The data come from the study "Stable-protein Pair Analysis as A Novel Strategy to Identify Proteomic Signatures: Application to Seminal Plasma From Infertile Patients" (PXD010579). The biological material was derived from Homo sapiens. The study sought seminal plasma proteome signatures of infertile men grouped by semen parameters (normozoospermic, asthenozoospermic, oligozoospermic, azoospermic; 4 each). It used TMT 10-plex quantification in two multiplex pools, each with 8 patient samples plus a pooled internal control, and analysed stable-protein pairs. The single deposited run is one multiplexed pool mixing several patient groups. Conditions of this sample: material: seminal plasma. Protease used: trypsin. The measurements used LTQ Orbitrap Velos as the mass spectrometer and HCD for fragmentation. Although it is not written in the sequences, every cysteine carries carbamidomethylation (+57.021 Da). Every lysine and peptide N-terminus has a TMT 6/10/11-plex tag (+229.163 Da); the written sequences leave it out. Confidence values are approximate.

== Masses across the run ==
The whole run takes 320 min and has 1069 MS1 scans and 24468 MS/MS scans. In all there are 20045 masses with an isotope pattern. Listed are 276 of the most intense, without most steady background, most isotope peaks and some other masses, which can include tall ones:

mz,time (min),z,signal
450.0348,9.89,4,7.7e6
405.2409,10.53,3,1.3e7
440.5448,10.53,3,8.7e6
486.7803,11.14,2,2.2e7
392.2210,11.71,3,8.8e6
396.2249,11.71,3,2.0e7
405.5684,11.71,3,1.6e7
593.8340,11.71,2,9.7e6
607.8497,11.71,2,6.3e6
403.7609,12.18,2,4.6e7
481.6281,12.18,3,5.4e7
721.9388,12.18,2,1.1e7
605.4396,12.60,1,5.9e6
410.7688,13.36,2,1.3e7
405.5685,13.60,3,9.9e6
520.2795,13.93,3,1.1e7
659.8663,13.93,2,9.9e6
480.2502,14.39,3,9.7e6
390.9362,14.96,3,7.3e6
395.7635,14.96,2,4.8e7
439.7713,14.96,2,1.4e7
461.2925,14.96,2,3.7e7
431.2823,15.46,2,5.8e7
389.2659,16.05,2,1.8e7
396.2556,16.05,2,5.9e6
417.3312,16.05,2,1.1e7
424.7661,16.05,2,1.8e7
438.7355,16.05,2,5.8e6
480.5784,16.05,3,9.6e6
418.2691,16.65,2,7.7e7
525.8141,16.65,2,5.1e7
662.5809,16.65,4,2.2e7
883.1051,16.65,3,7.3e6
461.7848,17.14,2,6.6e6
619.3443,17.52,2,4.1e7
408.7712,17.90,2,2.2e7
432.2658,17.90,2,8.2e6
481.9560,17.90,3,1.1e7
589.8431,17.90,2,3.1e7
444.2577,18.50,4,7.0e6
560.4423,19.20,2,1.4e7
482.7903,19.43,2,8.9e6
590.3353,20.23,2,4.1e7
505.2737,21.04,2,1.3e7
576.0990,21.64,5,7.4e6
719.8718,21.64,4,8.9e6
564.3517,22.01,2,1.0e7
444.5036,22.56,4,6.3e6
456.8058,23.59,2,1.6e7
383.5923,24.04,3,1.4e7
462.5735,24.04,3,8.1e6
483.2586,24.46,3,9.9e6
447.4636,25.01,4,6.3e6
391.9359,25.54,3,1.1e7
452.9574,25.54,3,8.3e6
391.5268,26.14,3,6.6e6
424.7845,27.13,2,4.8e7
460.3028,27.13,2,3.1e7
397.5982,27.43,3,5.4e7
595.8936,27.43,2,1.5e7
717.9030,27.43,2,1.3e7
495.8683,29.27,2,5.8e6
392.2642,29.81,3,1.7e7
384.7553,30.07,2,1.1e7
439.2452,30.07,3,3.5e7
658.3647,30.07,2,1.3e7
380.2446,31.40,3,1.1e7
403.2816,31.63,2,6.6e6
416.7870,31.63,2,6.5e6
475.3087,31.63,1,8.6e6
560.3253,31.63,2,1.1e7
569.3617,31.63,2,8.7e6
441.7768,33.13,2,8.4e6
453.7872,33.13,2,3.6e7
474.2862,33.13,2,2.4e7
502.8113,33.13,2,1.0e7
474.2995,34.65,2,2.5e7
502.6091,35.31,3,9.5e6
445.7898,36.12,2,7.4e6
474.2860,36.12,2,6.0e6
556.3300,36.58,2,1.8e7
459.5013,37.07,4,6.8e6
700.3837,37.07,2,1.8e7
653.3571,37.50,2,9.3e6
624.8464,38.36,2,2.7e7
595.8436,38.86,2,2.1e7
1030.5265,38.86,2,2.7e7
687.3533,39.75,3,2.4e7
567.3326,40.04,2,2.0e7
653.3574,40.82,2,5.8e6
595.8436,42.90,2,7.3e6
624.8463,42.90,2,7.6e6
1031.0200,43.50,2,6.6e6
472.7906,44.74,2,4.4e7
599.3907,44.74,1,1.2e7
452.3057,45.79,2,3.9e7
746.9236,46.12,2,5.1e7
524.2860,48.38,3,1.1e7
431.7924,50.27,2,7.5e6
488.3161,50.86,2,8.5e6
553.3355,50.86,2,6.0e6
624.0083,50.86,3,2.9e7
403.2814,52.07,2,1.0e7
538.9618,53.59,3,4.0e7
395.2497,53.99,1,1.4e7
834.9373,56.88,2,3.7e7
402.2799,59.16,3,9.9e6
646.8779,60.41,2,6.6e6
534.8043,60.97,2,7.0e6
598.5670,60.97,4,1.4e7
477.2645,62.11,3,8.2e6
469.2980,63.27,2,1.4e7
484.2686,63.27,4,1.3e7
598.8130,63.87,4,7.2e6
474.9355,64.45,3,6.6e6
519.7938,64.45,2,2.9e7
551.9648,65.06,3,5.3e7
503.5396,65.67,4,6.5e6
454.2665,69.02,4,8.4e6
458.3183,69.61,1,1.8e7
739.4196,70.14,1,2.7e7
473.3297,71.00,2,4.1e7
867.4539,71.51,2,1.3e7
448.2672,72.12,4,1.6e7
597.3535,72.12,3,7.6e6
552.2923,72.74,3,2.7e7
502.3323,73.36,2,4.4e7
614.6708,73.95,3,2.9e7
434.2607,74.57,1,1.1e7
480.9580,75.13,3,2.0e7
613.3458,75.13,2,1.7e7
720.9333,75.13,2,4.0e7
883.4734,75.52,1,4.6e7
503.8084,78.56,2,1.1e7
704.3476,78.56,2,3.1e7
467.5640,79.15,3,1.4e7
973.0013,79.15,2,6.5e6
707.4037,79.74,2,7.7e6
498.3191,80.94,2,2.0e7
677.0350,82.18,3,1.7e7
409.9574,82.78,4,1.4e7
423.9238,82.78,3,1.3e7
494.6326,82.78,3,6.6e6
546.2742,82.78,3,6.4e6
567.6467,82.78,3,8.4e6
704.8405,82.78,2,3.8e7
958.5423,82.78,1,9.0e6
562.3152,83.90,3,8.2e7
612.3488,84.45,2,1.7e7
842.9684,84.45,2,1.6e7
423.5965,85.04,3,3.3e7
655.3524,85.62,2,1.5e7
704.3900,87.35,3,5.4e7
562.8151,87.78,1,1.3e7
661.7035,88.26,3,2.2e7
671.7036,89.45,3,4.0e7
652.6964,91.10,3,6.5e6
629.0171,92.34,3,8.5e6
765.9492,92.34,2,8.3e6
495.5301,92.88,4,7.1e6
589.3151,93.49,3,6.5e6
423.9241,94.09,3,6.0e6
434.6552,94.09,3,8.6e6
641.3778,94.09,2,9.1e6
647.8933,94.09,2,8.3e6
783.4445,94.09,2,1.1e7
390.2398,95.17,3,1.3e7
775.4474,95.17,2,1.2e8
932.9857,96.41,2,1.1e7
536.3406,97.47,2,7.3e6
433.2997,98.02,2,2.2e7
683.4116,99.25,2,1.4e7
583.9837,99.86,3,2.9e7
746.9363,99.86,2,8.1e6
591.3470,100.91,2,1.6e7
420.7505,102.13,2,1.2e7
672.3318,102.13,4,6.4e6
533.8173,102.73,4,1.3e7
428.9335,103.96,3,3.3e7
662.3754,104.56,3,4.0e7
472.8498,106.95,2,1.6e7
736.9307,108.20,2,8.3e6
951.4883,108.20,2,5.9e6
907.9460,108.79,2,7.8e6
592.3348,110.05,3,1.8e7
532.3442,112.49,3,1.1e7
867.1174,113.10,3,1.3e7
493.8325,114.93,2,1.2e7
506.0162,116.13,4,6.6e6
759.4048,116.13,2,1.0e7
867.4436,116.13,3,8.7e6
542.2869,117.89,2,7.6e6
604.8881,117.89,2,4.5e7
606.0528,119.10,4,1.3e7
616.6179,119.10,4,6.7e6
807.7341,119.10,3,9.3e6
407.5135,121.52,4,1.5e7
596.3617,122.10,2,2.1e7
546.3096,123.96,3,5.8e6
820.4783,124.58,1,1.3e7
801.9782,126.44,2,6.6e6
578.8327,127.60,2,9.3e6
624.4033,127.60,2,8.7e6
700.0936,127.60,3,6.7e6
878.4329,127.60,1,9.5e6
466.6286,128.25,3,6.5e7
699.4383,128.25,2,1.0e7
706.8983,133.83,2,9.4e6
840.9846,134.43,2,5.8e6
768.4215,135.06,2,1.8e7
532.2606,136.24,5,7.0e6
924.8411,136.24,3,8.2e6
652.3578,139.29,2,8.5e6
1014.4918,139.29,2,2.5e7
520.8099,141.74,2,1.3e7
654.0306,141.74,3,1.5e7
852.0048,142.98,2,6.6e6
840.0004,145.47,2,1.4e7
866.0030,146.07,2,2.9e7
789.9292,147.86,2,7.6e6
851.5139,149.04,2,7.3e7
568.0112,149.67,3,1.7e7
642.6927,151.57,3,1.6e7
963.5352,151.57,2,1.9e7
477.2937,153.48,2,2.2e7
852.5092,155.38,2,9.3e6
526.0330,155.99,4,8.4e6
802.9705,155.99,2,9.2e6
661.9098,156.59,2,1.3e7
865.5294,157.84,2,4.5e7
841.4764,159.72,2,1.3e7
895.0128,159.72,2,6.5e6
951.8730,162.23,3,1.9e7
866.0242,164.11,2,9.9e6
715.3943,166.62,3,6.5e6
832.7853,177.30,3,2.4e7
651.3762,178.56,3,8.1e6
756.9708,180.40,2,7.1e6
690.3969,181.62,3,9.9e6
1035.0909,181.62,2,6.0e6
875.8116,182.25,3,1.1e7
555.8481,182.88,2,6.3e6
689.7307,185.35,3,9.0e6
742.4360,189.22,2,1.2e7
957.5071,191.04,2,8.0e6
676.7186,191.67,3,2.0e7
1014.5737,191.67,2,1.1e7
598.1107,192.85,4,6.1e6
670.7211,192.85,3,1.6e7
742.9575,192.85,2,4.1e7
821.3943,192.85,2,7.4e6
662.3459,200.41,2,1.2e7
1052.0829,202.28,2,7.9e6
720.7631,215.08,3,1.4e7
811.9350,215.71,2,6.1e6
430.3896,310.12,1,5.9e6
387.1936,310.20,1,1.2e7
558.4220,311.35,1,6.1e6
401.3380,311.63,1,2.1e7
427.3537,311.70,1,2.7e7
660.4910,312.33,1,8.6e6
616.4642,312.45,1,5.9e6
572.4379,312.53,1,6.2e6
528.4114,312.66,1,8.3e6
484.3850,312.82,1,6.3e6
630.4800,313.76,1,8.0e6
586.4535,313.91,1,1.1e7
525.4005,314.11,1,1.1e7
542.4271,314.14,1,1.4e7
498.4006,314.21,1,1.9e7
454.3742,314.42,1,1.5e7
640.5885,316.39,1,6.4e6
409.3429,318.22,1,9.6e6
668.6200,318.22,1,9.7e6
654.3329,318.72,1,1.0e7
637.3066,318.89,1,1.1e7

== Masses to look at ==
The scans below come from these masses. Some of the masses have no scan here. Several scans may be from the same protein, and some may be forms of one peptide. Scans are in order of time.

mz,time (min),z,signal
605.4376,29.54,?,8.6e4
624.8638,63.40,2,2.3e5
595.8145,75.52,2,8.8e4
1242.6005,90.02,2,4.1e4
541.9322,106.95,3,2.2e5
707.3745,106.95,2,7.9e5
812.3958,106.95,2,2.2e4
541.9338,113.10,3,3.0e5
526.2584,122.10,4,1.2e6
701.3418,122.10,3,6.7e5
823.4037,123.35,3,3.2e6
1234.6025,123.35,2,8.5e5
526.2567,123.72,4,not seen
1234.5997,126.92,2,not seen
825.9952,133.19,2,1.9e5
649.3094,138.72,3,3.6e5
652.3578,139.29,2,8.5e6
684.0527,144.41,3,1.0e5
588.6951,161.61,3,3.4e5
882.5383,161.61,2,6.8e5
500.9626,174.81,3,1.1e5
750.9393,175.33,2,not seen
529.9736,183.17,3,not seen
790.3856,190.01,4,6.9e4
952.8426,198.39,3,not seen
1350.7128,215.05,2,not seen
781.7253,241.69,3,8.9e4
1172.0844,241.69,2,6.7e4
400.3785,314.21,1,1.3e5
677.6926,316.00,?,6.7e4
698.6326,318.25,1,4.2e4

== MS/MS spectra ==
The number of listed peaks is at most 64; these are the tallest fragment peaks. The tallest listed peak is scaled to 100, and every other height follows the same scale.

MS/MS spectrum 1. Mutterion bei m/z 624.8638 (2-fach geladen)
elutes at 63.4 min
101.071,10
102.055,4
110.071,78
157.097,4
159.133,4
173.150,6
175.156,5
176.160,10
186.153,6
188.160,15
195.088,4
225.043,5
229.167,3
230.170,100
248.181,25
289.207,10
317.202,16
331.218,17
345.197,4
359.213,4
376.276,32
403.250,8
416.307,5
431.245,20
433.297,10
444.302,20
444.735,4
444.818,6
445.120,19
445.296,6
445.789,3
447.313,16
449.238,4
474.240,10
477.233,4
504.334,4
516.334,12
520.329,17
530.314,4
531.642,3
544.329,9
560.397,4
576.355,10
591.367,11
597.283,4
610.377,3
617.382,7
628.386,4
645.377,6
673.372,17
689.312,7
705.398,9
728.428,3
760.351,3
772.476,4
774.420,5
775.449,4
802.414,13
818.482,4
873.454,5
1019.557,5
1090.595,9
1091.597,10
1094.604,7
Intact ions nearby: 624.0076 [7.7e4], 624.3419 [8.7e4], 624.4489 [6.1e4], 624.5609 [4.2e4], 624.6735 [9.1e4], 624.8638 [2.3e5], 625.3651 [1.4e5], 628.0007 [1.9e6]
Suggested sequence: SNLEEAK (99%)
Assigned peaks:
m/z 102.055: Imm-E
m/z 230.170: cleaved tag
m/z 289.207: a1
m/z 317.202: b1
m/z 376.276: y1
m/z 403.250: a2
m/z 431.245: b2
m/z 447.313: y2
m/z 516.334: a3
m/z 544.329: b3
m/z 576.355: y3
m/z 645.377: a4
m/z 673.372: b4
m/z 705.398: y4
m/z 774.420: a5
m/z 802.414: b5
m/z 818.482: y5
m/z 873.454: b6

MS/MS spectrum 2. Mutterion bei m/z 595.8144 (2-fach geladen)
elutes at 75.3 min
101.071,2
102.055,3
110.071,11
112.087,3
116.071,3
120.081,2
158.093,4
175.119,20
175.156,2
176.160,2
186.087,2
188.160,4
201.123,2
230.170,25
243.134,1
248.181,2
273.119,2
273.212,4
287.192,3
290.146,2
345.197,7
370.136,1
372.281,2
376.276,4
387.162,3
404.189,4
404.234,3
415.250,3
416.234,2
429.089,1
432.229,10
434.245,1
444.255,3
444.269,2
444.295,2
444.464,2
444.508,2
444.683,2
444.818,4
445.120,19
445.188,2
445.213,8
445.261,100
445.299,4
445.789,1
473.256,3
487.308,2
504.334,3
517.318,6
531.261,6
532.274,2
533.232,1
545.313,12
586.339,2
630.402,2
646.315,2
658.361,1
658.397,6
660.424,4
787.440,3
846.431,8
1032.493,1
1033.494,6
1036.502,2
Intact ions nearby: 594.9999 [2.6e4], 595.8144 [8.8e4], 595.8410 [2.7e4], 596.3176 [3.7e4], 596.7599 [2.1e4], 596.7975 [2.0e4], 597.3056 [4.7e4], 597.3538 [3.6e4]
Suggested sequence: DSLLENDR (99%)
Assigned peaks:
m/z 102.055: Imm-E
m/z 112.087: Imm-R-NH3
m/z 158.093: y1-NH3
m/z 175.119: y1
m/z 230.170: cleaved tag
m/z 273.119: y2-NH3
m/z 290.146: y2
m/z 345.197: b1
m/z 387.162: y3-NH3
m/z 404.189: y3
m/z 404.234: a2
m/z 432.229: b2
m/z 517.318: a3
m/z 533.232: y4
m/z 545.313: b3
m/z 630.402: a4
m/z 646.315: y5
m/z 658.397: b4
m/z 787.440: b5
m/z 846.431: y7

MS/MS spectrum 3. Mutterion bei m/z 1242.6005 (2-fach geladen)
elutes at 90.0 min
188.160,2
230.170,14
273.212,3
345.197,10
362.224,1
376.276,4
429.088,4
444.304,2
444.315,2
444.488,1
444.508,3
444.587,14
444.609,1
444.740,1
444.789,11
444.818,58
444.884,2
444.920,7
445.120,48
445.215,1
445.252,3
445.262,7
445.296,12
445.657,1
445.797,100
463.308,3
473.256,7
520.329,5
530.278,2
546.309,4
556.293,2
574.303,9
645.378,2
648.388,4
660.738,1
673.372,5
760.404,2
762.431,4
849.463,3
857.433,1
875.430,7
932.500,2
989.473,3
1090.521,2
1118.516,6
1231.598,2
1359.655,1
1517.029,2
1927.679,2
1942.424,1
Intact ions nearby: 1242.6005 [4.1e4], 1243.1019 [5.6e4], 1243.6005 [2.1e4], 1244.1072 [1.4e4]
Suggested sequence: DQTVSDNELQEM[Oxidation]SNQGSK (99%)
Assigned peaks:
m/z 230.170: cleaved tag
m/z 345.197: b1
m/z 376.276: y1
m/z 445.262: a2
m/z 445.296: y2-H2O
m/z 463.308: y2
m/z 473.256: b2
m/z 520.329: y3
m/z 546.309: a3
m/z 556.293: b3-H2O
m/z 574.303: b3
m/z 645.378: a4
m/z 648.388: y4
m/z 673.372: b4
m/z 760.404: b5
m/z 762.431: y5
m/z 849.463: y6
m/z 875.430: b6
m/z 932.500: y7-CH4SO
m/z 989.473: b7
m/z 1090.521: a8
m/z 1118.516: b8
m/z 1231.598: b9
m/z 1359.655: b10

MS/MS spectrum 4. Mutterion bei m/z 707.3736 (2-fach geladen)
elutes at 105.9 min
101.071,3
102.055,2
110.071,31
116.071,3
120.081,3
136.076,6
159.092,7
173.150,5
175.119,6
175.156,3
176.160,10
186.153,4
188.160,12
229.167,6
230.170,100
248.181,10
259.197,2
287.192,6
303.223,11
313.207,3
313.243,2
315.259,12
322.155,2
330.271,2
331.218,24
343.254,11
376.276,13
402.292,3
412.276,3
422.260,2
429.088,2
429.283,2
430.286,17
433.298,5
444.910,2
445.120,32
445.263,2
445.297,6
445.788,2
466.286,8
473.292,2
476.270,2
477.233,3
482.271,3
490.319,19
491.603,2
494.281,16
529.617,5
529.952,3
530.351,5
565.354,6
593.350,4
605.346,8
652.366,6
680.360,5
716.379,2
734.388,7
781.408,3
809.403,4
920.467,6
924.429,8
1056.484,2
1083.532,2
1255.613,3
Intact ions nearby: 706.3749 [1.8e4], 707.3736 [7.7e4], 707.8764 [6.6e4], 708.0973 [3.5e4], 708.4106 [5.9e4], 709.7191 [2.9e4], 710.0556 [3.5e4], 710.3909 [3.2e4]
Suggested sequence: TYWEDNK (99%)
Assigned peaks:
m/z 102.055: Imm-E
m/z 136.076: Imm-Y
m/z 159.092: Imm-W
m/z 230.170: cleaved tag
m/z 303.223: a1
m/z 331.218: b1
m/z 376.276: y1
m/z 466.286: a2
m/z 473.292: y2-NH3
m/z 476.270: b2-H2O
m/z 490.319: y2
m/z 494.281: b2
m/z 605.346: y3
m/z 652.366: a3
m/z 680.360: b3
m/z 716.379: y4-H2O
m/z 734.388: y4
m/z 781.408: a4
m/z 809.403: b4
m/z 920.467: y5
m/z 924.429: b5
m/z 1083.532: y6

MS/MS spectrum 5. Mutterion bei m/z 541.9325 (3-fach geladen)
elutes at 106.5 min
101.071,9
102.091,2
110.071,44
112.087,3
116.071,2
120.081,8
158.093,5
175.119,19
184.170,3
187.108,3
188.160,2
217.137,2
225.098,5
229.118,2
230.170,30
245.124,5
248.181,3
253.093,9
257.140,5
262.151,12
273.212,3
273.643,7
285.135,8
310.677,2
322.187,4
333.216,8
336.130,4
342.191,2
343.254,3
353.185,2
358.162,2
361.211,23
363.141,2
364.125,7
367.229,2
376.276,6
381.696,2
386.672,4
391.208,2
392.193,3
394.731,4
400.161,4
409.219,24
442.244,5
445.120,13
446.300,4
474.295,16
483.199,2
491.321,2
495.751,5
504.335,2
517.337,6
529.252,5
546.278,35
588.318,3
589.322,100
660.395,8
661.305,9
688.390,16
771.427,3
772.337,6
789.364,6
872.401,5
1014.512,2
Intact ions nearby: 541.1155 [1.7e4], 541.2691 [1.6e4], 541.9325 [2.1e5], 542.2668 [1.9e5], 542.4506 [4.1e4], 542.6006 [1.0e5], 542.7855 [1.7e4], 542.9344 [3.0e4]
Suggested sequence: MLDVM[Oxidation]QDHFSR (99%)
Assigned peaks:
m/z 101.071: Imm-Q
m/z 110.071: Imm-H
m/z 112.087: Imm-R-NH3
m/z 120.081: Imm-F
m/z 158.093: y1-NH3
m/z 175.119: y1
m/z 225.098: internal-DH-CO
m/z 229.118: internal-LD
m/z 230.170: cleaved tag
m/z 245.124: y2-NH3
m/z 253.093: internal-DH
m/z 257.140: internal-HF-CO
m/z 262.151: y2
m/z 273.643: y4^2+
m/z 285.135: internal-HF
m/z 333.216: a1
m/z 361.211: b1
m/z 386.672: y6-NH3^2+
m/z 391.208: y3-H2O
m/z 392.193: y3-NH3
m/z 400.161: internal-DHF
m/z 409.219: y3
m/z 446.300: a2
m/z 474.295: b2
m/z 529.252: y4-NH3
m/z 546.278: y4
m/z 589.322: b3
m/z 660.395: a4
m/z 661.305: y5
m/z 688.390: b4
m/z 771.427: b5-CH4SO
m/z 772.337: y6-NH3
m/z 789.364: y6
m/z 872.401: y7-CH4SO
m/z 1014.512: b7-CH4SO

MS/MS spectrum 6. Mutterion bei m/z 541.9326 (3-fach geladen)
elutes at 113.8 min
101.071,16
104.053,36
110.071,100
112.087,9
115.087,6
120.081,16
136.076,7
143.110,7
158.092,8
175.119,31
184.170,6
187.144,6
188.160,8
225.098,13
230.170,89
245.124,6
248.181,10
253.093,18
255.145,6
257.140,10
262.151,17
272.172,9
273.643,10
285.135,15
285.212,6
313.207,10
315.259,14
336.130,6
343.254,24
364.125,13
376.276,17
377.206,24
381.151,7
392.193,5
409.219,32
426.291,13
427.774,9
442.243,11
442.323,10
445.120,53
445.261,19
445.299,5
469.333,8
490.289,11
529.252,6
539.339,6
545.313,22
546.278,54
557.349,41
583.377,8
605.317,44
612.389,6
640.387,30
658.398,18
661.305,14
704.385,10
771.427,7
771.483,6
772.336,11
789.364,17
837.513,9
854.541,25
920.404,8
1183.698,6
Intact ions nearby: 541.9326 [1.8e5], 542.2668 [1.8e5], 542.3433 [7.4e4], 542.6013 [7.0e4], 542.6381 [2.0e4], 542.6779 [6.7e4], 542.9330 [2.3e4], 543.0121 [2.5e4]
The same precursor as scan 5, but 7 min later. A modification may sit on another residue here, which would move the fragments between the two sites. Recurring here: scan 5's y1, y2, y3, y4, y4^2+, y5 and y6.
Suggested sequence: M[Oxidation]LDVMQDHFSR (99%)
Assigned peaks:
m/z 101.071: Imm-Q
m/z 104.053: Imm-M
m/z 110.071: Imm-H
m/z 112.087: Imm-R-NH3
m/z 120.081: Imm-F
m/z 158.092: y1-NH3
m/z 175.119: y1
m/z 225.098: internal-DH-CO
m/z 230.170: cleaved tag
m/z 245.124: y2-NH3
m/z 253.093: internal-DH
m/z 257.140: internal-HF-CO
m/z 262.151: y2
m/z 273.643: y4^2+
m/z 285.135: internal-HF
m/z 377.206: b1
m/z 381.151: internal-QDH
m/z 392.193: y3-NH3
m/z 409.219: y3
m/z 426.291: b2-CH4SO
m/z 490.289: b2
m/z 529.252: y4-NH3
m/z 546.278: y4
m/z 605.317: b3
m/z 640.387: b4-CH4SO
m/z 661.305: y5
m/z 704.385: b4
m/z 771.427: b5-CH4SO
m/z 772.336: y6-NH3
m/z 789.364: y6
m/z 920.404: y7

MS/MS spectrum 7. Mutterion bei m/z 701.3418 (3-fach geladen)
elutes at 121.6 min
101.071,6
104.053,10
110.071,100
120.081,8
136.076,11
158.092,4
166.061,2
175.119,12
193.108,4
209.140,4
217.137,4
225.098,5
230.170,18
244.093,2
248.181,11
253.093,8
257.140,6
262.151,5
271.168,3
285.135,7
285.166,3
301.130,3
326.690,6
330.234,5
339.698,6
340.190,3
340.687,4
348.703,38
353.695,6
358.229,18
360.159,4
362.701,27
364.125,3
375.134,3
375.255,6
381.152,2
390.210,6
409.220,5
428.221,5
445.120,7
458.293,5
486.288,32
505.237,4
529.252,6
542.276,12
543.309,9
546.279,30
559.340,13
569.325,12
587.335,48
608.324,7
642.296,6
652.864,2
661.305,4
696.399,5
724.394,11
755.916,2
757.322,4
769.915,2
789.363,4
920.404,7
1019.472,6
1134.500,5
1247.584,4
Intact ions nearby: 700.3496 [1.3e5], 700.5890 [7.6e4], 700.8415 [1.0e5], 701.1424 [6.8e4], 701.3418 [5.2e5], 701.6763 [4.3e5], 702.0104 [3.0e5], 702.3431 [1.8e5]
Compared with scan 6, the neutral mass is about 478.23 Da heavier. The peaks in common include scan 6's y1, y2, y3, y4, y5, y6 and y7.
Suggested sequence: QQTHMLDVMQDHFSR (99%)
Assigned peaks:
m/z 101.071: Imm-Q
m/z 104.053: Imm-M
m/z 110.071: Imm-H
m/z 120.081: Imm-F
m/z 158.092: y1-NH3
m/z 175.119: y1
m/z 225.098: internal-DH-CO
m/z 230.170: cleaved tag
m/z 244.093: internal-QD
m/z 253.093: internal-DH
m/z 257.140: internal-HF-CO
m/z 262.151: y2
m/z 285.135: internal-HF
m/z 330.234: a1
m/z 353.695: b4-H2O^2+
m/z 358.229: b1
m/z 360.159: internal-MLD
m/z 362.701: b4^2+
m/z 375.134: internal-MQD
m/z 381.152: internal-QDH
m/z 409.220: y3
m/z 428.221: b5^2+
m/z 458.293: a2
m/z 486.288: b2
m/z 529.252: y4-NH3
m/z 542.276: b7^2+
m/z 546.279: y4
m/z 559.340: a3
m/z 569.325: b3-H2O
m/z 587.335: b3
m/z 661.305: y5
m/z 696.399: a4
m/z 724.394: b4
m/z 789.363: y6
m/z 920.404: y7
m/z 1019.472: y8
m/z 1134.500: y9
m/z 1247.584: y10

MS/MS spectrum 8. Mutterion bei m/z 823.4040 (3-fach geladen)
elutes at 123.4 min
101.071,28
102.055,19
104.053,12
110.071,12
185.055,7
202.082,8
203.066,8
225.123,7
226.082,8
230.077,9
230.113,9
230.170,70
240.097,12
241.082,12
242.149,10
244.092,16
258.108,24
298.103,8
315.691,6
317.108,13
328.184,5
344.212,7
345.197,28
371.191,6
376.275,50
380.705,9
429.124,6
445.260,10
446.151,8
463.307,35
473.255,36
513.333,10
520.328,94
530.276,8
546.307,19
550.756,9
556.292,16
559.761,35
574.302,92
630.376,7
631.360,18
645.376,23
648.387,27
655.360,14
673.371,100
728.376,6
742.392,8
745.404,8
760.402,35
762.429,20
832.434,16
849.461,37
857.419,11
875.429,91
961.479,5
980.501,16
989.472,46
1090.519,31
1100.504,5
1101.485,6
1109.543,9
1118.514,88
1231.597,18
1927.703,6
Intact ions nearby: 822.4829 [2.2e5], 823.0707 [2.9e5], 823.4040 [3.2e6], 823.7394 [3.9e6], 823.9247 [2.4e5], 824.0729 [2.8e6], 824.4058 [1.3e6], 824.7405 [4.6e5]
Relative to scan 3, the neutral mass is about 16.00 Da lighter. Recurring here: that scan's b8, b9, y1, y2, y3, y4, y5 and y6.
Suggested sequence: DQTVSDNELQEMSNQGSK (99%)
Assigned peaks:
m/z 101.071: Imm-Q
m/z 102.055: Imm-E
m/z 104.053: Imm-M
m/z 185.055: internal-SD-H2O
m/z 202.082: internal-SN
m/z 203.066: internal-SD
m/z 226.082: internal-NE-H2O
m/z 230.077: internal-DN
m/z 230.113: internal-QT
m/z 230.170: cleaved tag
m/z 240.097: internal-QE-H2O
m/z 242.149: internal-LQ
m/z 244.092: internal-NE
m/z 258.108: internal-QE
m/z 315.691: y4-H2O^2+
m/z 317.108: internal-SDN
m/z 345.197: b1
m/z 371.191: internal-ELQ
m/z 376.275: y1
m/z 445.260: a2
m/z 446.151: internal-SDNE
m/z 463.307: y2
m/z 473.255: b2
m/z 520.328: y3
m/z 546.307: a3
m/z 556.292: b3-H2O
m/z 574.302: b3
m/z 630.376: y4-H2O
m/z 631.360: y4-NH3
m/z 645.376: a4
m/z 648.387: y4
m/z 655.360: b4-H2O
m/z 673.371: b4
m/z 742.392: b5-H2O
m/z 745.404: y5-NH3
m/z 760.402: b5
m/z 762.429: y5
m/z 832.434: y6-NH3
m/z 849.461: y6
m/z 857.419: b6-H2O
m/z 875.429: b6
m/z 961.479: a7
m/z 980.501: y7
m/z 989.472: b7
m/z 1090.519: a8
m/z 1100.504: b8-H2O
m/z 1101.485: b8-NH3
m/z 1109.543: y8
m/z 1118.514: b8
m/z 1231.597: b9

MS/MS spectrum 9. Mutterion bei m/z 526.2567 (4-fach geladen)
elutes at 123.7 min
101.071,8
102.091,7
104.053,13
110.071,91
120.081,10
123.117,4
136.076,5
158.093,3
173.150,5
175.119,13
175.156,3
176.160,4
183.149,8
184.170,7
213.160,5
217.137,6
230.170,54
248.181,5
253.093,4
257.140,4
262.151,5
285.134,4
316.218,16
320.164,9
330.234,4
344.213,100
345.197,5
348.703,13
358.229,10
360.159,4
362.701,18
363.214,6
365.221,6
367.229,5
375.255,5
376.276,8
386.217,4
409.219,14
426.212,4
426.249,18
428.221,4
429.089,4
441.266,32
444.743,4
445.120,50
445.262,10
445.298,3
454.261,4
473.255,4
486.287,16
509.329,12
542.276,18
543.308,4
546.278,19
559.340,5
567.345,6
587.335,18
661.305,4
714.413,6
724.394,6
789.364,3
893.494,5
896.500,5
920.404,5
Same neutral mass as scan 7, in a different charge state, but 2 min later. Shared peaks include that scan's b7^2+, y1, y2, y3, y4, y5, y6 and y7.
Suggested sequence: QQTHMLDVMQDHFSR (99%)
Assigned peaks:
m/z 101.071: Imm-Q
m/z 104.053: Imm-M
m/z 110.071: Imm-H
m/z 120.081: Imm-F
m/z 158.093: y1-NH3
m/z 175.119: y1
m/z 230.170: cleaved tag
m/z 262.151: y2
m/z 330.234: a1
m/z 358.229: b1
m/z 360.159: internal-MLD
m/z 362.701: b4^2+
m/z 409.219: y3
m/z 428.221: b5^2+
m/z 486.287: b2
m/z 542.276: b7^2+
m/z 546.278: y4
m/z 559.340: a3
m/z 587.335: b3
m/z 661.305: y5
m/z 724.394: b4
m/z 789.364: y6
m/z 920.404: y7

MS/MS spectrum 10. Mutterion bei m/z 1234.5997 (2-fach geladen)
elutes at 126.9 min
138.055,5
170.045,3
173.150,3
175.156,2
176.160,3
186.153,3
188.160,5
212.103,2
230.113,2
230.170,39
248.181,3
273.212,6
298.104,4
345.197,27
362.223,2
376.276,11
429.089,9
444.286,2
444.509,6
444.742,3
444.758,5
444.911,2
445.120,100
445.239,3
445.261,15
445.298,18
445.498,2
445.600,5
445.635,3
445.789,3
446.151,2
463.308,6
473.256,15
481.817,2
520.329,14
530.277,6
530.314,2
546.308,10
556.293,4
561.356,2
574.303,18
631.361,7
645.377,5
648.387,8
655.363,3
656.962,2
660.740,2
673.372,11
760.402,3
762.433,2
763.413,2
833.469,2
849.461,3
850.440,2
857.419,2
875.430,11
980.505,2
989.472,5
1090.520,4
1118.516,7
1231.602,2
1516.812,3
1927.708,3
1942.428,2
The same neutral mass as scan 8, at another charge, but 4 min later. The peaks in common include that scan's b9, y1, y2, y3, y4, y5, y6 and y7.
Suggested sequence: DQTVSDNELQEMSNQGSK (99%)
Assigned peaks:
m/z 212.103: internal-QT-H2O
m/z 230.113: internal-QT
m/z 230.170: cleaved tag
m/z 345.197: b1
m/z 376.276: y1
m/z 445.261: a2
m/z 445.298: y2-H2O
m/z 446.151: internal-SDNE
m/z 463.308: y2
m/z 473.256: b2
m/z 520.329: y3
m/z 546.308: a3
m/z 556.293: b3-H2O
m/z 574.303: b3
m/z 631.361: y4-NH3
m/z 645.377: a4
m/z 648.387: y4
m/z 655.363: b4-H2O
m/z 673.372: b4
m/z 760.402: b5
m/z 762.433: y5
m/z 849.461: y6
m/z 857.419: b6-H2O
m/z 875.430: b6
m/z 980.505: y7
m/z 989.472: b7
m/z 1090.520: a8
m/z 1118.516: b8
m/z 1231.602: b9

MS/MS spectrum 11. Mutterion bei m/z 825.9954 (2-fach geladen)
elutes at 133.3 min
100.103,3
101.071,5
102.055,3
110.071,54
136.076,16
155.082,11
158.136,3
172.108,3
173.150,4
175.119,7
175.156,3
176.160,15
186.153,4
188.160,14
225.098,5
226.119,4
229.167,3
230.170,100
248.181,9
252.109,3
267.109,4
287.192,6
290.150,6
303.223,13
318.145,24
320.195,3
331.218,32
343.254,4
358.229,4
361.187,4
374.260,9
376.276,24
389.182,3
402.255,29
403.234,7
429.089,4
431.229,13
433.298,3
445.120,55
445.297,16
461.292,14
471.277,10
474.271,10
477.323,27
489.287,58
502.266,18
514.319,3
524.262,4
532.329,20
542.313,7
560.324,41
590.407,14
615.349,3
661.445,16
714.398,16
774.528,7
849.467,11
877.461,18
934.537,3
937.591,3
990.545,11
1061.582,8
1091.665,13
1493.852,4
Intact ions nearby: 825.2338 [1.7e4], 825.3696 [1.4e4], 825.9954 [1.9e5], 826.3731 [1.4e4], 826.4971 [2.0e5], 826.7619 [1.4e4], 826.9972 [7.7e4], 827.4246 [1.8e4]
Suggested sequence: TASAPGYLAITK (99%)
Assigned peaks:
m/z 136.076: Imm-Y
m/z 155.082: internal-PG
m/z 226.119: internal-APG
m/z 230.170: cleaved tag
m/z 303.223: a1
m/z 318.145: internal-PGY
m/z 331.218: b1
m/z 374.260: a2
m/z 376.276: y1
m/z 389.182: internal-APGY
m/z 402.255: b2
m/z 431.229: internal-PGYL
m/z 461.292: a3
m/z 471.277: b3-H2O
m/z 477.323: y2
m/z 489.287: b3
m/z 502.266: internal-PGYLA
m/z 532.329: a4
m/z 542.313: b4-H2O
m/z 560.324: b4
m/z 590.407: y3
m/z 615.349: internal-PGYLAI
m/z 661.445: y4
m/z 714.398: b6
m/z 774.528: y5
m/z 849.467: a7
m/z 877.461: b7
m/z 937.591: y6
m/z 990.545: b8
m/z 1061.582: b9
m/z 1091.665: y8

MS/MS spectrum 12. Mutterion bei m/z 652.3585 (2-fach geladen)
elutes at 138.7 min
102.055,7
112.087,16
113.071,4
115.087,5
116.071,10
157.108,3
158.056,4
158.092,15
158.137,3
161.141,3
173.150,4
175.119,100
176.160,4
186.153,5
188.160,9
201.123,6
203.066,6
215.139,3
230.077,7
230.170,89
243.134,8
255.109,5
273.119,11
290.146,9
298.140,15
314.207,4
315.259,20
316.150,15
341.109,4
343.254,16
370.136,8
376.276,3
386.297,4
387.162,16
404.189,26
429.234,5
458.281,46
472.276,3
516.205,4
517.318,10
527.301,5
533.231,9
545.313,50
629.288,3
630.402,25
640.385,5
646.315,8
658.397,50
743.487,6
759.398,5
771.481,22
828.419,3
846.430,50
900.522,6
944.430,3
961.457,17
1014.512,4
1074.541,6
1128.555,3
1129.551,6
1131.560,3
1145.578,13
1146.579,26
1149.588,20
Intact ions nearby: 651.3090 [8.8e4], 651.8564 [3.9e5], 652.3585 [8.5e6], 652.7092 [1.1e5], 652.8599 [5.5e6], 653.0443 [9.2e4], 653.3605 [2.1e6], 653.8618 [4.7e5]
Relative to scan 2, this peptide measures about 113.09 Da heavier. The peaks in common include that scan's y1, y2, y3, y4, y5 and y7. Moved by the same mass: that scan's b1 to 458.281 (b2 here), b2 to 545.313 (b3 here), b3 to 658.397 (b4 here), b4 to 771.481 (b5 here), b5 to 900.522 (b6 here).
Suggested sequence: IDSLLENDR (99%)
Assigned peaks:
m/z 102.055: Imm-E
m/z 112.087: Imm-R-NH3
m/z 157.108: y1-H2O
m/z 158.092: y1-NH3
m/z 175.119: y1
m/z 201.123: internal-SL
m/z 203.066: internal-DS
m/z 215.139: internal-LE-CO
m/z 230.077: internal-ND
m/z 230.170: cleaved tag
m/z 243.134: internal-LE
m/z 273.119: y2-NH3
m/z 290.146: y2
m/z 298.140: internal-DSL-H2O
m/z 314.207: internal-SLL
m/z 315.259: a1
m/z 316.150: internal-DSL
m/z 343.254: b1
m/z 387.162: y3-NH3
m/z 404.189: y3
m/z 429.234: internal-DSLL
m/z 458.281: b2
m/z 516.205: y4-NH3
m/z 517.318: a3
m/z 527.301: b3-H2O
m/z 533.231: y4
m/z 545.313: b3
m/z 629.288: y5-NH3
m/z 630.402: a4
m/z 640.385: b4-H2O
m/z 646.315: y5
m/z 658.397: b4
m/z 743.487: a5
m/z 759.398: y6
m/z 771.481: b5
m/z 828.419: y7-H2O
m/z 846.430: y7
m/z 900.522: b6
m/z 944.430: y8-NH3
m/z 961.457: y8

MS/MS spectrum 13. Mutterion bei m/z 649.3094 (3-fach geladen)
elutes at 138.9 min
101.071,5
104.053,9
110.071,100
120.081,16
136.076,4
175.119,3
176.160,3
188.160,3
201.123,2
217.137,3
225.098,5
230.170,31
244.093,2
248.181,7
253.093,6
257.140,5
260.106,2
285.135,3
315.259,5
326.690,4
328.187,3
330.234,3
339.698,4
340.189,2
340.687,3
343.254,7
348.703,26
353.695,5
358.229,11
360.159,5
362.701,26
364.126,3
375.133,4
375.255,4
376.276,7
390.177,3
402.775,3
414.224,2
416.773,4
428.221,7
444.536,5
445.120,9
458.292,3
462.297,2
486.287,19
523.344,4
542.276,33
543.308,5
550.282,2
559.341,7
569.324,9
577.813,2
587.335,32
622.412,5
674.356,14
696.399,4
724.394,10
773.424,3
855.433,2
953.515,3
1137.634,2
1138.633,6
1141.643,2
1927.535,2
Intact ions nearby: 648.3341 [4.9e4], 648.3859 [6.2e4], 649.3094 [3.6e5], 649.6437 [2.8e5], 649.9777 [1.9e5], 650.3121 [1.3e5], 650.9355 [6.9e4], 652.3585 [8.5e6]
Relative to scan 9, the neutral mass is about 156.09 Da lighter. Shared peaks include scan 9's b1, b2, b3, b4, b4^2+, b5^2+ and b7^2+. Moved by the same mass: scan 9's y4 to 390.177 (y3 here).
Suggested sequence: QQTHMLDVMQDHFS (99%)
Assigned peaks:
m/z 101.071: Imm-Q
m/z 104.053: Imm-M
m/z 110.071: Imm-H
m/z 120.081: Imm-F
m/z 225.098: internal-DH-CO
m/z 230.170: cleaved tag
m/z 244.093: internal-QD
m/z 253.093: internal-DH
m/z 257.140: internal-HF-CO
m/z 260.106: internal-MQ
m/z 285.135: internal-HF
m/z 328.187: internal-LDV
m/z 330.234: a1
m/z 353.695: b4-H2O^2+
m/z 358.229: b1
m/z 360.159: internal-MLD
m/z 362.701: b4^2+
m/z 375.133: internal-MQD
m/z 390.177: y3
m/z 428.221: b5^2+
m/z 458.292: a2
m/z 486.287: b2
m/z 542.276: b7^2+
m/z 559.341: a3
m/z 569.324: b3-H2O
m/z 587.335: b3
m/z 696.399: a4
m/z 724.394: b4
m/z 855.433: b5

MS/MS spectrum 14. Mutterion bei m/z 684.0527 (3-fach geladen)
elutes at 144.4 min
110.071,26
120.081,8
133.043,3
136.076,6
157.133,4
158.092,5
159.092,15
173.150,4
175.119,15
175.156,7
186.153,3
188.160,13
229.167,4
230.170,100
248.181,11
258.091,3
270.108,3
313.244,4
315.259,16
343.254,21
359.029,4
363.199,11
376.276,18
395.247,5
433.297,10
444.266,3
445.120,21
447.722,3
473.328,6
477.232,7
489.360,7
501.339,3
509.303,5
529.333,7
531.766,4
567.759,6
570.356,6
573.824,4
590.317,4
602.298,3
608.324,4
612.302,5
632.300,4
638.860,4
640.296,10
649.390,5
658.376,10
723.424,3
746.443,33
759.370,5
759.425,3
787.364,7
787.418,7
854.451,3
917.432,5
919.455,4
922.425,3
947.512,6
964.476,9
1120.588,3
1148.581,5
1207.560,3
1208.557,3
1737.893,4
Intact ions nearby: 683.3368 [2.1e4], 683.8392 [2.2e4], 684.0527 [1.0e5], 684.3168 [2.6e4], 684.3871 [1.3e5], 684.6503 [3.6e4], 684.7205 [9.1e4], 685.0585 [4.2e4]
Suggested sequence: LWEECKPCLK (99%)
Assigned peaks:
m/z 133.043: Imm-C(cam)
m/z 159.092: Imm-W
m/z 230.170: cleaved tag
m/z 315.259: a1
m/z 343.254: b1
m/z 376.276: y1
m/z 489.360: y2
m/z 501.339: a2
m/z 529.333: b2
m/z 649.390: y3
m/z 658.376: b3
m/z 746.443: y4
m/z 759.425: a4
m/z 787.418: b4
m/z 854.451: y9^2+

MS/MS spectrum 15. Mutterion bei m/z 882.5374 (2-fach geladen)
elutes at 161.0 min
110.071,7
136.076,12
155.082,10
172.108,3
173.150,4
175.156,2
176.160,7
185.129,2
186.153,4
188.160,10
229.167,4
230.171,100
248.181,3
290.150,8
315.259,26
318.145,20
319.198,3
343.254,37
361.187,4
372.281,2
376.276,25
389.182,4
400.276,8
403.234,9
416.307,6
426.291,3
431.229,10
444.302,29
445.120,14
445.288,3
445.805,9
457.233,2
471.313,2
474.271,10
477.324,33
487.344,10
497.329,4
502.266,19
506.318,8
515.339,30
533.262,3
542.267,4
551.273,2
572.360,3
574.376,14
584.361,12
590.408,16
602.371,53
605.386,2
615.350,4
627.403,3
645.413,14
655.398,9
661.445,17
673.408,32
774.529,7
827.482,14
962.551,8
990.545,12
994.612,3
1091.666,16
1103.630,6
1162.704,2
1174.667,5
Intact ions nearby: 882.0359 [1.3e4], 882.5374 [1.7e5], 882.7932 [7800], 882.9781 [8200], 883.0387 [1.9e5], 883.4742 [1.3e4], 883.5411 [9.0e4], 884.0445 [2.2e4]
Against scan 11, this peptide measures about 113.08 Da heavier. The peaks in common include scan 11's y1, y2, y3, y4, y5 and y8. Shifted by that mass: that scan's b1 to 444.302 (b2 here), b2 to 515.339 (b3 here), b3 to 602.371 (b4 here), b4 to 673.408 (b5 here), b6 to 827.482 (b7 here).
Suggested sequence: LTASAPGYLAITK (99%)
Assigned peaks:
m/z 136.076: Imm-Y
m/z 155.082: internal-PG
m/z 185.129: internal-LA
m/z 230.171: cleaved tag
m/z 315.259: a1
m/z 318.145: internal-PGY
m/z 343.254: b1
m/z 376.276: y1
m/z 389.182: internal-APGY
m/z 416.307: a2
m/z 426.291: b2-H2O
m/z 431.229: internal-PGYL
m/z 444.302: b2
m/z 477.324: y2
m/z 487.344: a3
m/z 497.329: b3-H2O
m/z 502.266: internal-PGYLA
m/z 515.339: b3
m/z 574.376: a4
m/z 584.361: b4-H2O
m/z 590.408: y3
m/z 602.371: b4
m/z 615.350: internal-PGYLAI
m/z 645.413: a5
m/z 655.398: b5-H2O
m/z 661.445: y4
m/z 673.408: b5
m/z 774.529: y5
m/z 827.482: b7
m/z 962.551: a8
m/z 990.545: b8
m/z 994.612: y7
m/z 1091.666: y8
m/z 1103.630: b9
m/z 1162.704: y9
m/z 1174.667: b10

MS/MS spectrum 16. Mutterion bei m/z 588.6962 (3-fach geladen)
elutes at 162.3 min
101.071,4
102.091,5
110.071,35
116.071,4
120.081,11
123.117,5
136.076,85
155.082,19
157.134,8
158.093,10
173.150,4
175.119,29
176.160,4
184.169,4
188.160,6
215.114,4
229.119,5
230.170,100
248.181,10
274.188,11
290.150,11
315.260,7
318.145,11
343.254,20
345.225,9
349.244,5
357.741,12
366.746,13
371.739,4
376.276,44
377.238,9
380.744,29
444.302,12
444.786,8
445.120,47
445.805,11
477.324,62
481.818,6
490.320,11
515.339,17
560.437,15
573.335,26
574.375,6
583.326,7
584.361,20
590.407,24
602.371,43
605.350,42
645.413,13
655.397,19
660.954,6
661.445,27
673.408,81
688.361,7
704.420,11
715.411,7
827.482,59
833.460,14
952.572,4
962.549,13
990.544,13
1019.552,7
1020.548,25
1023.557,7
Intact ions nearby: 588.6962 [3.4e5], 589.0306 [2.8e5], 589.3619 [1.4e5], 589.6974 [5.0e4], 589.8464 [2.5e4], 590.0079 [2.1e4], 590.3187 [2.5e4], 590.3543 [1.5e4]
The same neutral mass as scan 15, in a different charge state. Recurring here: that scan's b4, b5, b7, b8, y1, y2, y3 and y4.
Suggested sequence: LTASAPGYLAITK (99%)
Assigned peaks:
m/z 136.076: Imm-Y
m/z 155.082: internal-PG
m/z 230.170: cleaved tag
m/z 315.260: a1
m/z 318.145: internal-PGY
m/z 343.254: b1
m/z 376.276: y1
m/z 444.302: b2
m/z 477.324: y2
m/z 515.339: b3
m/z 574.375: a4
m/z 584.361: b4-H2O
m/z 590.407: y3
m/z 602.371: b4
m/z 645.413: a5
m/z 655.397: b5-H2O
m/z 661.445: y4
m/z 673.408: b5
m/z 827.482: b7
m/z 962.549: a8
m/z 990.544: b8

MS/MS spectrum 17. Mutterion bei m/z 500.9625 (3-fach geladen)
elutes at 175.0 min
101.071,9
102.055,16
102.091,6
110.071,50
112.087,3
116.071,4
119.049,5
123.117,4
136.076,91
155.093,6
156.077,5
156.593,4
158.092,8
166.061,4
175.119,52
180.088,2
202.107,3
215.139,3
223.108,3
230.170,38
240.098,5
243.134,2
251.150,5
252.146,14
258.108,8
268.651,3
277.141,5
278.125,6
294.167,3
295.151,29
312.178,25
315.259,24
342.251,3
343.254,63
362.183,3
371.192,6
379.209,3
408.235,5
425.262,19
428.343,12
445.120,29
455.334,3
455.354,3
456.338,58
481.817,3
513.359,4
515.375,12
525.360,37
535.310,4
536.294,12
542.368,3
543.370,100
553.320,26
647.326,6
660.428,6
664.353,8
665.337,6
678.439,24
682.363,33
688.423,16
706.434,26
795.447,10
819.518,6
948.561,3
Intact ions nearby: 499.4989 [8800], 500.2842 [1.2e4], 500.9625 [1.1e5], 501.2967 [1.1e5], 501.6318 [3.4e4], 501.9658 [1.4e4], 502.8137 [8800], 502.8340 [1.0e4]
Suggested sequence: LISYLEQIHR (99%)
Assigned peaks:
m/z 101.071: Imm-Q
m/z 102.055: Imm-E
m/z 110.071: Imm-H
m/z 112.087: Imm-R-NH3
m/z 136.076: Imm-Y
m/z 156.593: y2^2+
m/z 158.092: y1-NH3
m/z 175.119: y1
m/z 215.139: internal-LE-CO
m/z 230.170: cleaved tag
m/z 240.098: internal-EQ-H2O
m/z 243.134: internal-LE
m/z 251.150: internal-IH
m/z 258.108: internal-EQ
m/z 268.651: y4-NH3^2+
m/z 294.167: y2-H2O
m/z 295.151: y2-NH3
m/z 312.178: y2
m/z 315.259: a1
m/z 343.254: b1
m/z 371.192: internal-LEQ
m/z 379.209: internal-QIH
m/z 408.235: y3-NH3
m/z 425.262: y3
m/z 428.343: a2
m/z 456.338: b2
m/z 515.375: a3
m/z 525.360: b3-H2O
m/z 535.310: y4-H2O
m/z 536.294: y4-NH3
m/z 543.370: b3
m/z 553.320: y4
m/z 664.353: y5-H2O
m/z 665.337: y5-NH3
m/z 678.439: a4
m/z 682.363: y5
m/z 688.423: b4-H2O
m/z 706.434: b4
m/z 795.447: y6
m/z 819.518: b5
m/z 948.561: b6

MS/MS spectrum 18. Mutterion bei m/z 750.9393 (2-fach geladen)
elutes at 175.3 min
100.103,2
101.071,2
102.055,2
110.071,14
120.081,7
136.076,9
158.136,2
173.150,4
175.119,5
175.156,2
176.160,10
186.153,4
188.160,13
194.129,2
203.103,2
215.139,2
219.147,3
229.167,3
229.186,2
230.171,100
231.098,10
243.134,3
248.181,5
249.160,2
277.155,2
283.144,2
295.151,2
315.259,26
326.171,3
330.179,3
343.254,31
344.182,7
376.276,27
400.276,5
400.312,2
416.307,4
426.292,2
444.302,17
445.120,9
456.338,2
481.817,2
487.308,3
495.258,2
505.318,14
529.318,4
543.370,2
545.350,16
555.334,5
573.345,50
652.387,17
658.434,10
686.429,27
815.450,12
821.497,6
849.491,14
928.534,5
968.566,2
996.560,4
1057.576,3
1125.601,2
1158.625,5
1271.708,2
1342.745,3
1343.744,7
Suggested sequence: LISYLEQIHR (30%)
Assigned peaks:
m/z 101.071: Imm-Q
m/z 102.055: Imm-E
m/z 110.071: Imm-H
m/z 136.076: Imm-Y
m/z 175.119: y1
m/z 230.171: cleaved tag
m/z 295.151: y2-NH3
m/z 315.259: a1
m/z 343.254: b1
m/z 456.338: b2
m/z 543.370: b3
m/z 1158.625: y9

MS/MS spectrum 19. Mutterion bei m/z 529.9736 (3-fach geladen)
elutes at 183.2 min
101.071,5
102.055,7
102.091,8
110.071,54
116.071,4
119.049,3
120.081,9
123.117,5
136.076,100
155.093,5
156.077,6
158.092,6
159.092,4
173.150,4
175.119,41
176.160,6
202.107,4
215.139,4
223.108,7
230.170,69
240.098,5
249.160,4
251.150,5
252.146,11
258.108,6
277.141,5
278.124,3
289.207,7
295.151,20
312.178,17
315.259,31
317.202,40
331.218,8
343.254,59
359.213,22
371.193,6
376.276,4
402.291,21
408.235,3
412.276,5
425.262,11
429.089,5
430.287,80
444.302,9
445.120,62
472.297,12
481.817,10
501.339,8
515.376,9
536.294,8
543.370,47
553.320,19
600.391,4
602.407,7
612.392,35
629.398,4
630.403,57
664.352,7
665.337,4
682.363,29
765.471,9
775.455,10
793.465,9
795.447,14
Compared with scan 17, the neutral mass is about 87.03 Da heavier. The peaks in common include scan 17's y1, y2, y3, y4, y5 and y6. Shifted by that mass: scan 17's b1 to 430.287 (b2 here), b2 to 543.370 (b3 here), b3 to 630.403 (b4 here), b4 to 793.465 (b5 here).
Suggested sequence: SLISYLEQIHR (99%)
Assigned peaks:
m/z 101.071: Imm-Q
m/z 102.055: Imm-E
m/z 110.071: Imm-H
m/z 136.076: Imm-Y
m/z 158.092: y1-NH3
m/z 175.119: y1
m/z 230.170: cleaved tag
m/z 240.098: internal-EQ-H2O
m/z 251.150: internal-IH
m/z 258.108: internal-EQ
m/z 289.207: a1
m/z 295.151: y2-NH3
m/z 312.178: y2
m/z 317.202: b1
m/z 371.193: internal-LEQ
m/z 402.291: a2
m/z 408.235: y3-NH3
m/z 412.276: b2-H2O
m/z 425.262: y3
m/z 430.287: b2
m/z 515.376: a3
m/z 536.294: y4-NH3
m/z 543.370: b3
m/z 553.320: y4
m/z 602.407: a4
m/z 612.392: b4-H2O
m/z 630.403: b4
m/z 664.352: y5-H2O
m/z 665.337: y5-NH3
m/z 682.363: y5
m/z 765.471: a5
m/z 775.455: b5-H2O
m/z 793.465: b5
m/z 795.447: y6

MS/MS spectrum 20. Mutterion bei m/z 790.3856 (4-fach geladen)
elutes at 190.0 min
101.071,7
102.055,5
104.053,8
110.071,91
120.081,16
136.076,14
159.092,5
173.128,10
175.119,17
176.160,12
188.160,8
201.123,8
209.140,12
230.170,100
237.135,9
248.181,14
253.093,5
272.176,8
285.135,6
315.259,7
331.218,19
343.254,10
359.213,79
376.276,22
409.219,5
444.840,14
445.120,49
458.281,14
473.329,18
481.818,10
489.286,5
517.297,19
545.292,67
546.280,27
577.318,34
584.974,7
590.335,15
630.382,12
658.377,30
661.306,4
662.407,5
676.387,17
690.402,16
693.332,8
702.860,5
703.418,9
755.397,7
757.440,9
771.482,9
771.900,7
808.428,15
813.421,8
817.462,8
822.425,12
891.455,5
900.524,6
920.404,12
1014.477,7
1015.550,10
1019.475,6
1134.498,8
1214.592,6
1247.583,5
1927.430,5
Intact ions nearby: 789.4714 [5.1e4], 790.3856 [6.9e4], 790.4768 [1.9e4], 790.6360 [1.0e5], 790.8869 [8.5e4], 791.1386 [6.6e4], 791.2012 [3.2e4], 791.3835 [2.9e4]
Relative to scan 7, the neutral mass is about 1056.51 Da heavier. Recurring here: that scan's y1, y3, y4, y5, y7, y8, y9 and y10.
Suggested sequence: IDSLLEN[Deamidated]DRQQTHMLDVMQDHFSR (95%)
Assigned peaks:
m/z 101.071: Imm-Q
m/z 102.055: Imm-E
m/z 104.053: Imm-M
m/z 110.071: Imm-H
m/z 120.081: Imm-F
m/z 175.119: y1
m/z 230.170: cleaved tag
m/z 315.259: a1
m/z 343.254: b1
m/z 409.219: y3
m/z 458.281: b2
m/z 546.280: y4
m/z 661.306: y5
m/z 771.482: b5
m/z 771.900: b11^2+
m/z 813.421: b12-H2O^2+
m/z 822.425: b12^2+
m/z 900.524: b6
m/z 920.404: y7
m/z 1015.550: b7
m/z 1019.475: y8
m/z 1134.498: y9
m/z 1247.583: y10

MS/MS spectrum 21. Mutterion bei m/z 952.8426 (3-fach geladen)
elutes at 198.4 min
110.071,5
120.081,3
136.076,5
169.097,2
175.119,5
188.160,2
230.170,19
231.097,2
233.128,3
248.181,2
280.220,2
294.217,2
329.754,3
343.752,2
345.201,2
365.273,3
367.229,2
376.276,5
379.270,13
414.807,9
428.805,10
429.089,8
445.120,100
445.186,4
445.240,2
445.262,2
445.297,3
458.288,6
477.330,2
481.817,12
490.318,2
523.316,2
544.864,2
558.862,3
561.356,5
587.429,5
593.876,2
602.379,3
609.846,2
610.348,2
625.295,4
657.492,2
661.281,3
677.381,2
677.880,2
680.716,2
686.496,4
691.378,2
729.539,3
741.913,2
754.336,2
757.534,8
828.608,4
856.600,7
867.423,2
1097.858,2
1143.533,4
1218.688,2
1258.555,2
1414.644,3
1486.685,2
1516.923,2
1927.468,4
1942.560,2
Suggested sequence: KVAVPYSPAAGVDFELESFSER (99%)
Assigned peaks:
m/z 120.081: Imm-F
m/z 136.076: Imm-Y
m/z 175.119: y1
m/z 230.170: cleaved tag
m/z 294.217: b1^2+
m/z 343.752: b2^2+
m/z 379.270: b3^2+
m/z 428.805: b4^2+
m/z 477.330: b5^2+
m/z 558.862: b6^2+
m/z 587.429: b1
m/z 602.379: b7^2+
m/z 625.295: y5
m/z 686.496: b2
m/z 729.539: a3
m/z 754.336: y6
m/z 757.534: b3
m/z 828.608: a4
m/z 856.600: b4
m/z 867.423: y7
m/z 1143.533: y9
m/z 1258.555: y10
m/z 1414.644: y12

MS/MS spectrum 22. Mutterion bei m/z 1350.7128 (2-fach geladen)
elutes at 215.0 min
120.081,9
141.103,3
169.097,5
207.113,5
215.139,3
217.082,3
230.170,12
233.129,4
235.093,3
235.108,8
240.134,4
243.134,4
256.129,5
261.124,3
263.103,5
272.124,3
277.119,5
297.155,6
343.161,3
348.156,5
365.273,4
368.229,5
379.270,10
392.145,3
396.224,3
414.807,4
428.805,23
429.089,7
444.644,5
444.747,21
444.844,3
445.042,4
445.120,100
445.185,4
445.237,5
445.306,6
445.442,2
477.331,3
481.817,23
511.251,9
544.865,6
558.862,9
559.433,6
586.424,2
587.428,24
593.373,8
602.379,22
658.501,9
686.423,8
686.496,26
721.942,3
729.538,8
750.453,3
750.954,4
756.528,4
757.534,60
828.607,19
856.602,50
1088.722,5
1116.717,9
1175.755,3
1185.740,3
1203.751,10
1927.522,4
Against scan 21, this peptide measures about 156.09 Da lighter. Shared peaks include scan 21's b1, b2, b3 and b4.
Suggested sequence: KVAVPYSPAAGVDFELESFSE (90%)
Assigned peaks:
m/z 120.081: Imm-F
m/z 217.082: y2-H2O
m/z 230.170: cleaved tag
m/z 235.093: y2
m/z 240.134: internal-PAA
m/z 256.129: internal-SPA
m/z 272.124: internal-GVD
m/z 297.155: internal-PAAG
m/z 343.161: internal-AGVD
m/z 348.156: internal-PYS
m/z 392.145: internal-DFE
m/z 396.224: internal-PAAGV
m/z 511.251: internal-PAAGVD
m/z 559.433: a1
m/z 587.428: b1
m/z 658.501: a2
m/z 686.496: b2
m/z 721.942: b10^2+
m/z 729.538: a3
m/z 750.453: b11^2+
m/z 750.954: b11^2+ iso1
m/z 757.534: b3
m/z 828.607: a4
m/z 856.602: b4
m/z 1088.722: a6
m/z 1116.717: b6
m/z 1175.755: a7
m/z 1185.740: b7-H2O
m/z 1203.751: b7

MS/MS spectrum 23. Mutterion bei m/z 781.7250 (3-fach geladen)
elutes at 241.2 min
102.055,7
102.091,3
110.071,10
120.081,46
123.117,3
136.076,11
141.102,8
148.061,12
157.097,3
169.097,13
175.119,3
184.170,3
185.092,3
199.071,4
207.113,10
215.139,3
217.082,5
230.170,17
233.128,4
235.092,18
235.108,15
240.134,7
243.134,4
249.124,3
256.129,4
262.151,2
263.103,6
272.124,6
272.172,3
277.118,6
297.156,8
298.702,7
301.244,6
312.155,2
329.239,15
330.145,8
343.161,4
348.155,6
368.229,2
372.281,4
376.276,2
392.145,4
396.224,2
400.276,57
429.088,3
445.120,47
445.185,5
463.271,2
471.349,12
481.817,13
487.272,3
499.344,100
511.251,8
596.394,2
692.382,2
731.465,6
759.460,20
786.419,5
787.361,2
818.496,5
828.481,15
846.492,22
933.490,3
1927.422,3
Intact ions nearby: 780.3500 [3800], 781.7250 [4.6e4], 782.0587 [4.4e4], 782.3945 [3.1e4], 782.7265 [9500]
Against scan 22, this peptide measures about 357.26 Da lighter. The peaks in common include that scan's y2. Shifted by that mass: that scan's b2 to 329.239 (b1 here), b3 to 400.276 (b2 here), b4 to 499.344 (b3 here), b6 to 759.460 (b5 here), b7 to 846.492 (b6 here).
Suggested sequence: VAVPYSPAAGVDFELESFSE (90%)
Assigned peaks:
m/z 102.055: Imm-E
m/z 120.081: Imm-F
m/z 136.076: Imm-Y
m/z 141.102: internal-PA-CO
m/z 148.061: y1
m/z 157.097: internal-GV
m/z 169.097: internal-PA
m/z 185.092: internal-SP
m/z 207.113: internal-SF-CO
m/z 215.139: internal-EL-CO
m/z 217.082: y2-H2O
m/z 230.170: cleaved tag
m/z 235.092: y2
m/z 235.108: internal-SF
m/z 240.134: internal-PAA
m/z 243.134: internal-EL
m/z 249.124: internal-FE-CO
m/z 256.129: internal-SPA
m/z 263.103: internal-DF
m/z 272.124: internal-GVD
m/z 277.118: internal-FE
m/z 297.156: internal-PAAG
m/z 301.244: a1
m/z 329.239: b1
m/z 330.145: internal-PYS-H2O
m/z 343.161: internal-AGVD
m/z 348.155: internal-PYS
m/z 372.281: a2
m/z 392.145: internal-DFE
m/z 396.224: internal-PAAGV
m/z 400.276: b2
m/z 471.349: a3
m/z 499.344: b3
m/z 511.251: internal-PAAGVD
m/z 596.394: b4
m/z 731.465: a5
m/z 759.460: b5
m/z 818.496: a6
m/z 828.481: b6-H2O
m/z 846.492: b6

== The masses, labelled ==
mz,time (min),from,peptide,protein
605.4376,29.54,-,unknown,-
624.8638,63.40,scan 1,SNLEEAK,CLU
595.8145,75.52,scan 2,DSLLENDR,CLU
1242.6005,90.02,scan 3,DQTVSDNELQEM[Oxidation]SNQGSK,CLU
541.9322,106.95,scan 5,MLDVM[Oxidation]QDHFSR,CLU
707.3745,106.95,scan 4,TYWEDNK,CPE
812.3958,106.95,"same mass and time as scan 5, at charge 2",MLDVM[Oxidation]QDHFSR,CLU
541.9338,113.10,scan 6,M[Oxidation]LDVMQDHFSR,CLU
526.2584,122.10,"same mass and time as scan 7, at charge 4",QQTHMLDVMQDHFSR,CLU
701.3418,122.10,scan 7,QQTHMLDVMQDHFSR,CLU
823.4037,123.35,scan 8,DQTVSDNELQEMSNQGSK,CLU
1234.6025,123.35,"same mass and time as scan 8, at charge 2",DQTVSDNELQEMSNQGSK,CLU
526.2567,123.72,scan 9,QQTHMLDVMQDHFSR,CLU
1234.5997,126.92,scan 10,DQTVSDNELQEMSNQGSK,CLU
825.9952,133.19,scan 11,TASAPGYLAITK,CPE
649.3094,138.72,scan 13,QQTHMLDVMQDHFS,CLU
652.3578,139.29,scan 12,IDSLLENDR,CLU
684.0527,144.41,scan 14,LWEECKPCLK,CLU
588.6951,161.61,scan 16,LTASAPGYLAITK,CPE
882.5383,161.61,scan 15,LTASAPGYLAITK,CPE
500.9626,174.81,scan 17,LISYLEQIHR,CPE
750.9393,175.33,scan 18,LISYLEQIHR (only a guess),"CPE, if the peptide is right"
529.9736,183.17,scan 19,SLISYLEQIHR,CPE
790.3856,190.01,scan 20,IDSLLEN[Deamidated]DRQQTHMLDVMQDHFSR,CLU
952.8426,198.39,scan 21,KVAVPYSPAAGVDFELESFSER,CPE
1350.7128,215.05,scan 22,KVAVPYSPAAGVDFELESFSE,CPE
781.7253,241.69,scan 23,VAVPYSPAAGVDFELESFSE,CPE
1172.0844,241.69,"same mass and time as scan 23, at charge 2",VAVPYSPAAGVDFELESFSE,CPE
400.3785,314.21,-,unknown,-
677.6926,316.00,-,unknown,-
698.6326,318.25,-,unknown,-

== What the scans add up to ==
- Scans 1, 2, 3, 5, 6, 7, 8, 9, 10, 12, 13, 14 and 20: 9 peptides of Clusterin (CLU, P10909). These scans cover residues 23-40, 72-78, 109-118 and 159-182 of its 449 residues.
- Scans 4, 11, 15, 16, 17, 19, 21, 22 and 23: 8 peptides of Carboxypeptidase E (CPE, P16870). These scans cover residues 356-362, 364-374 and 421-455 of its 476 residues. Scan 18 may belong here too.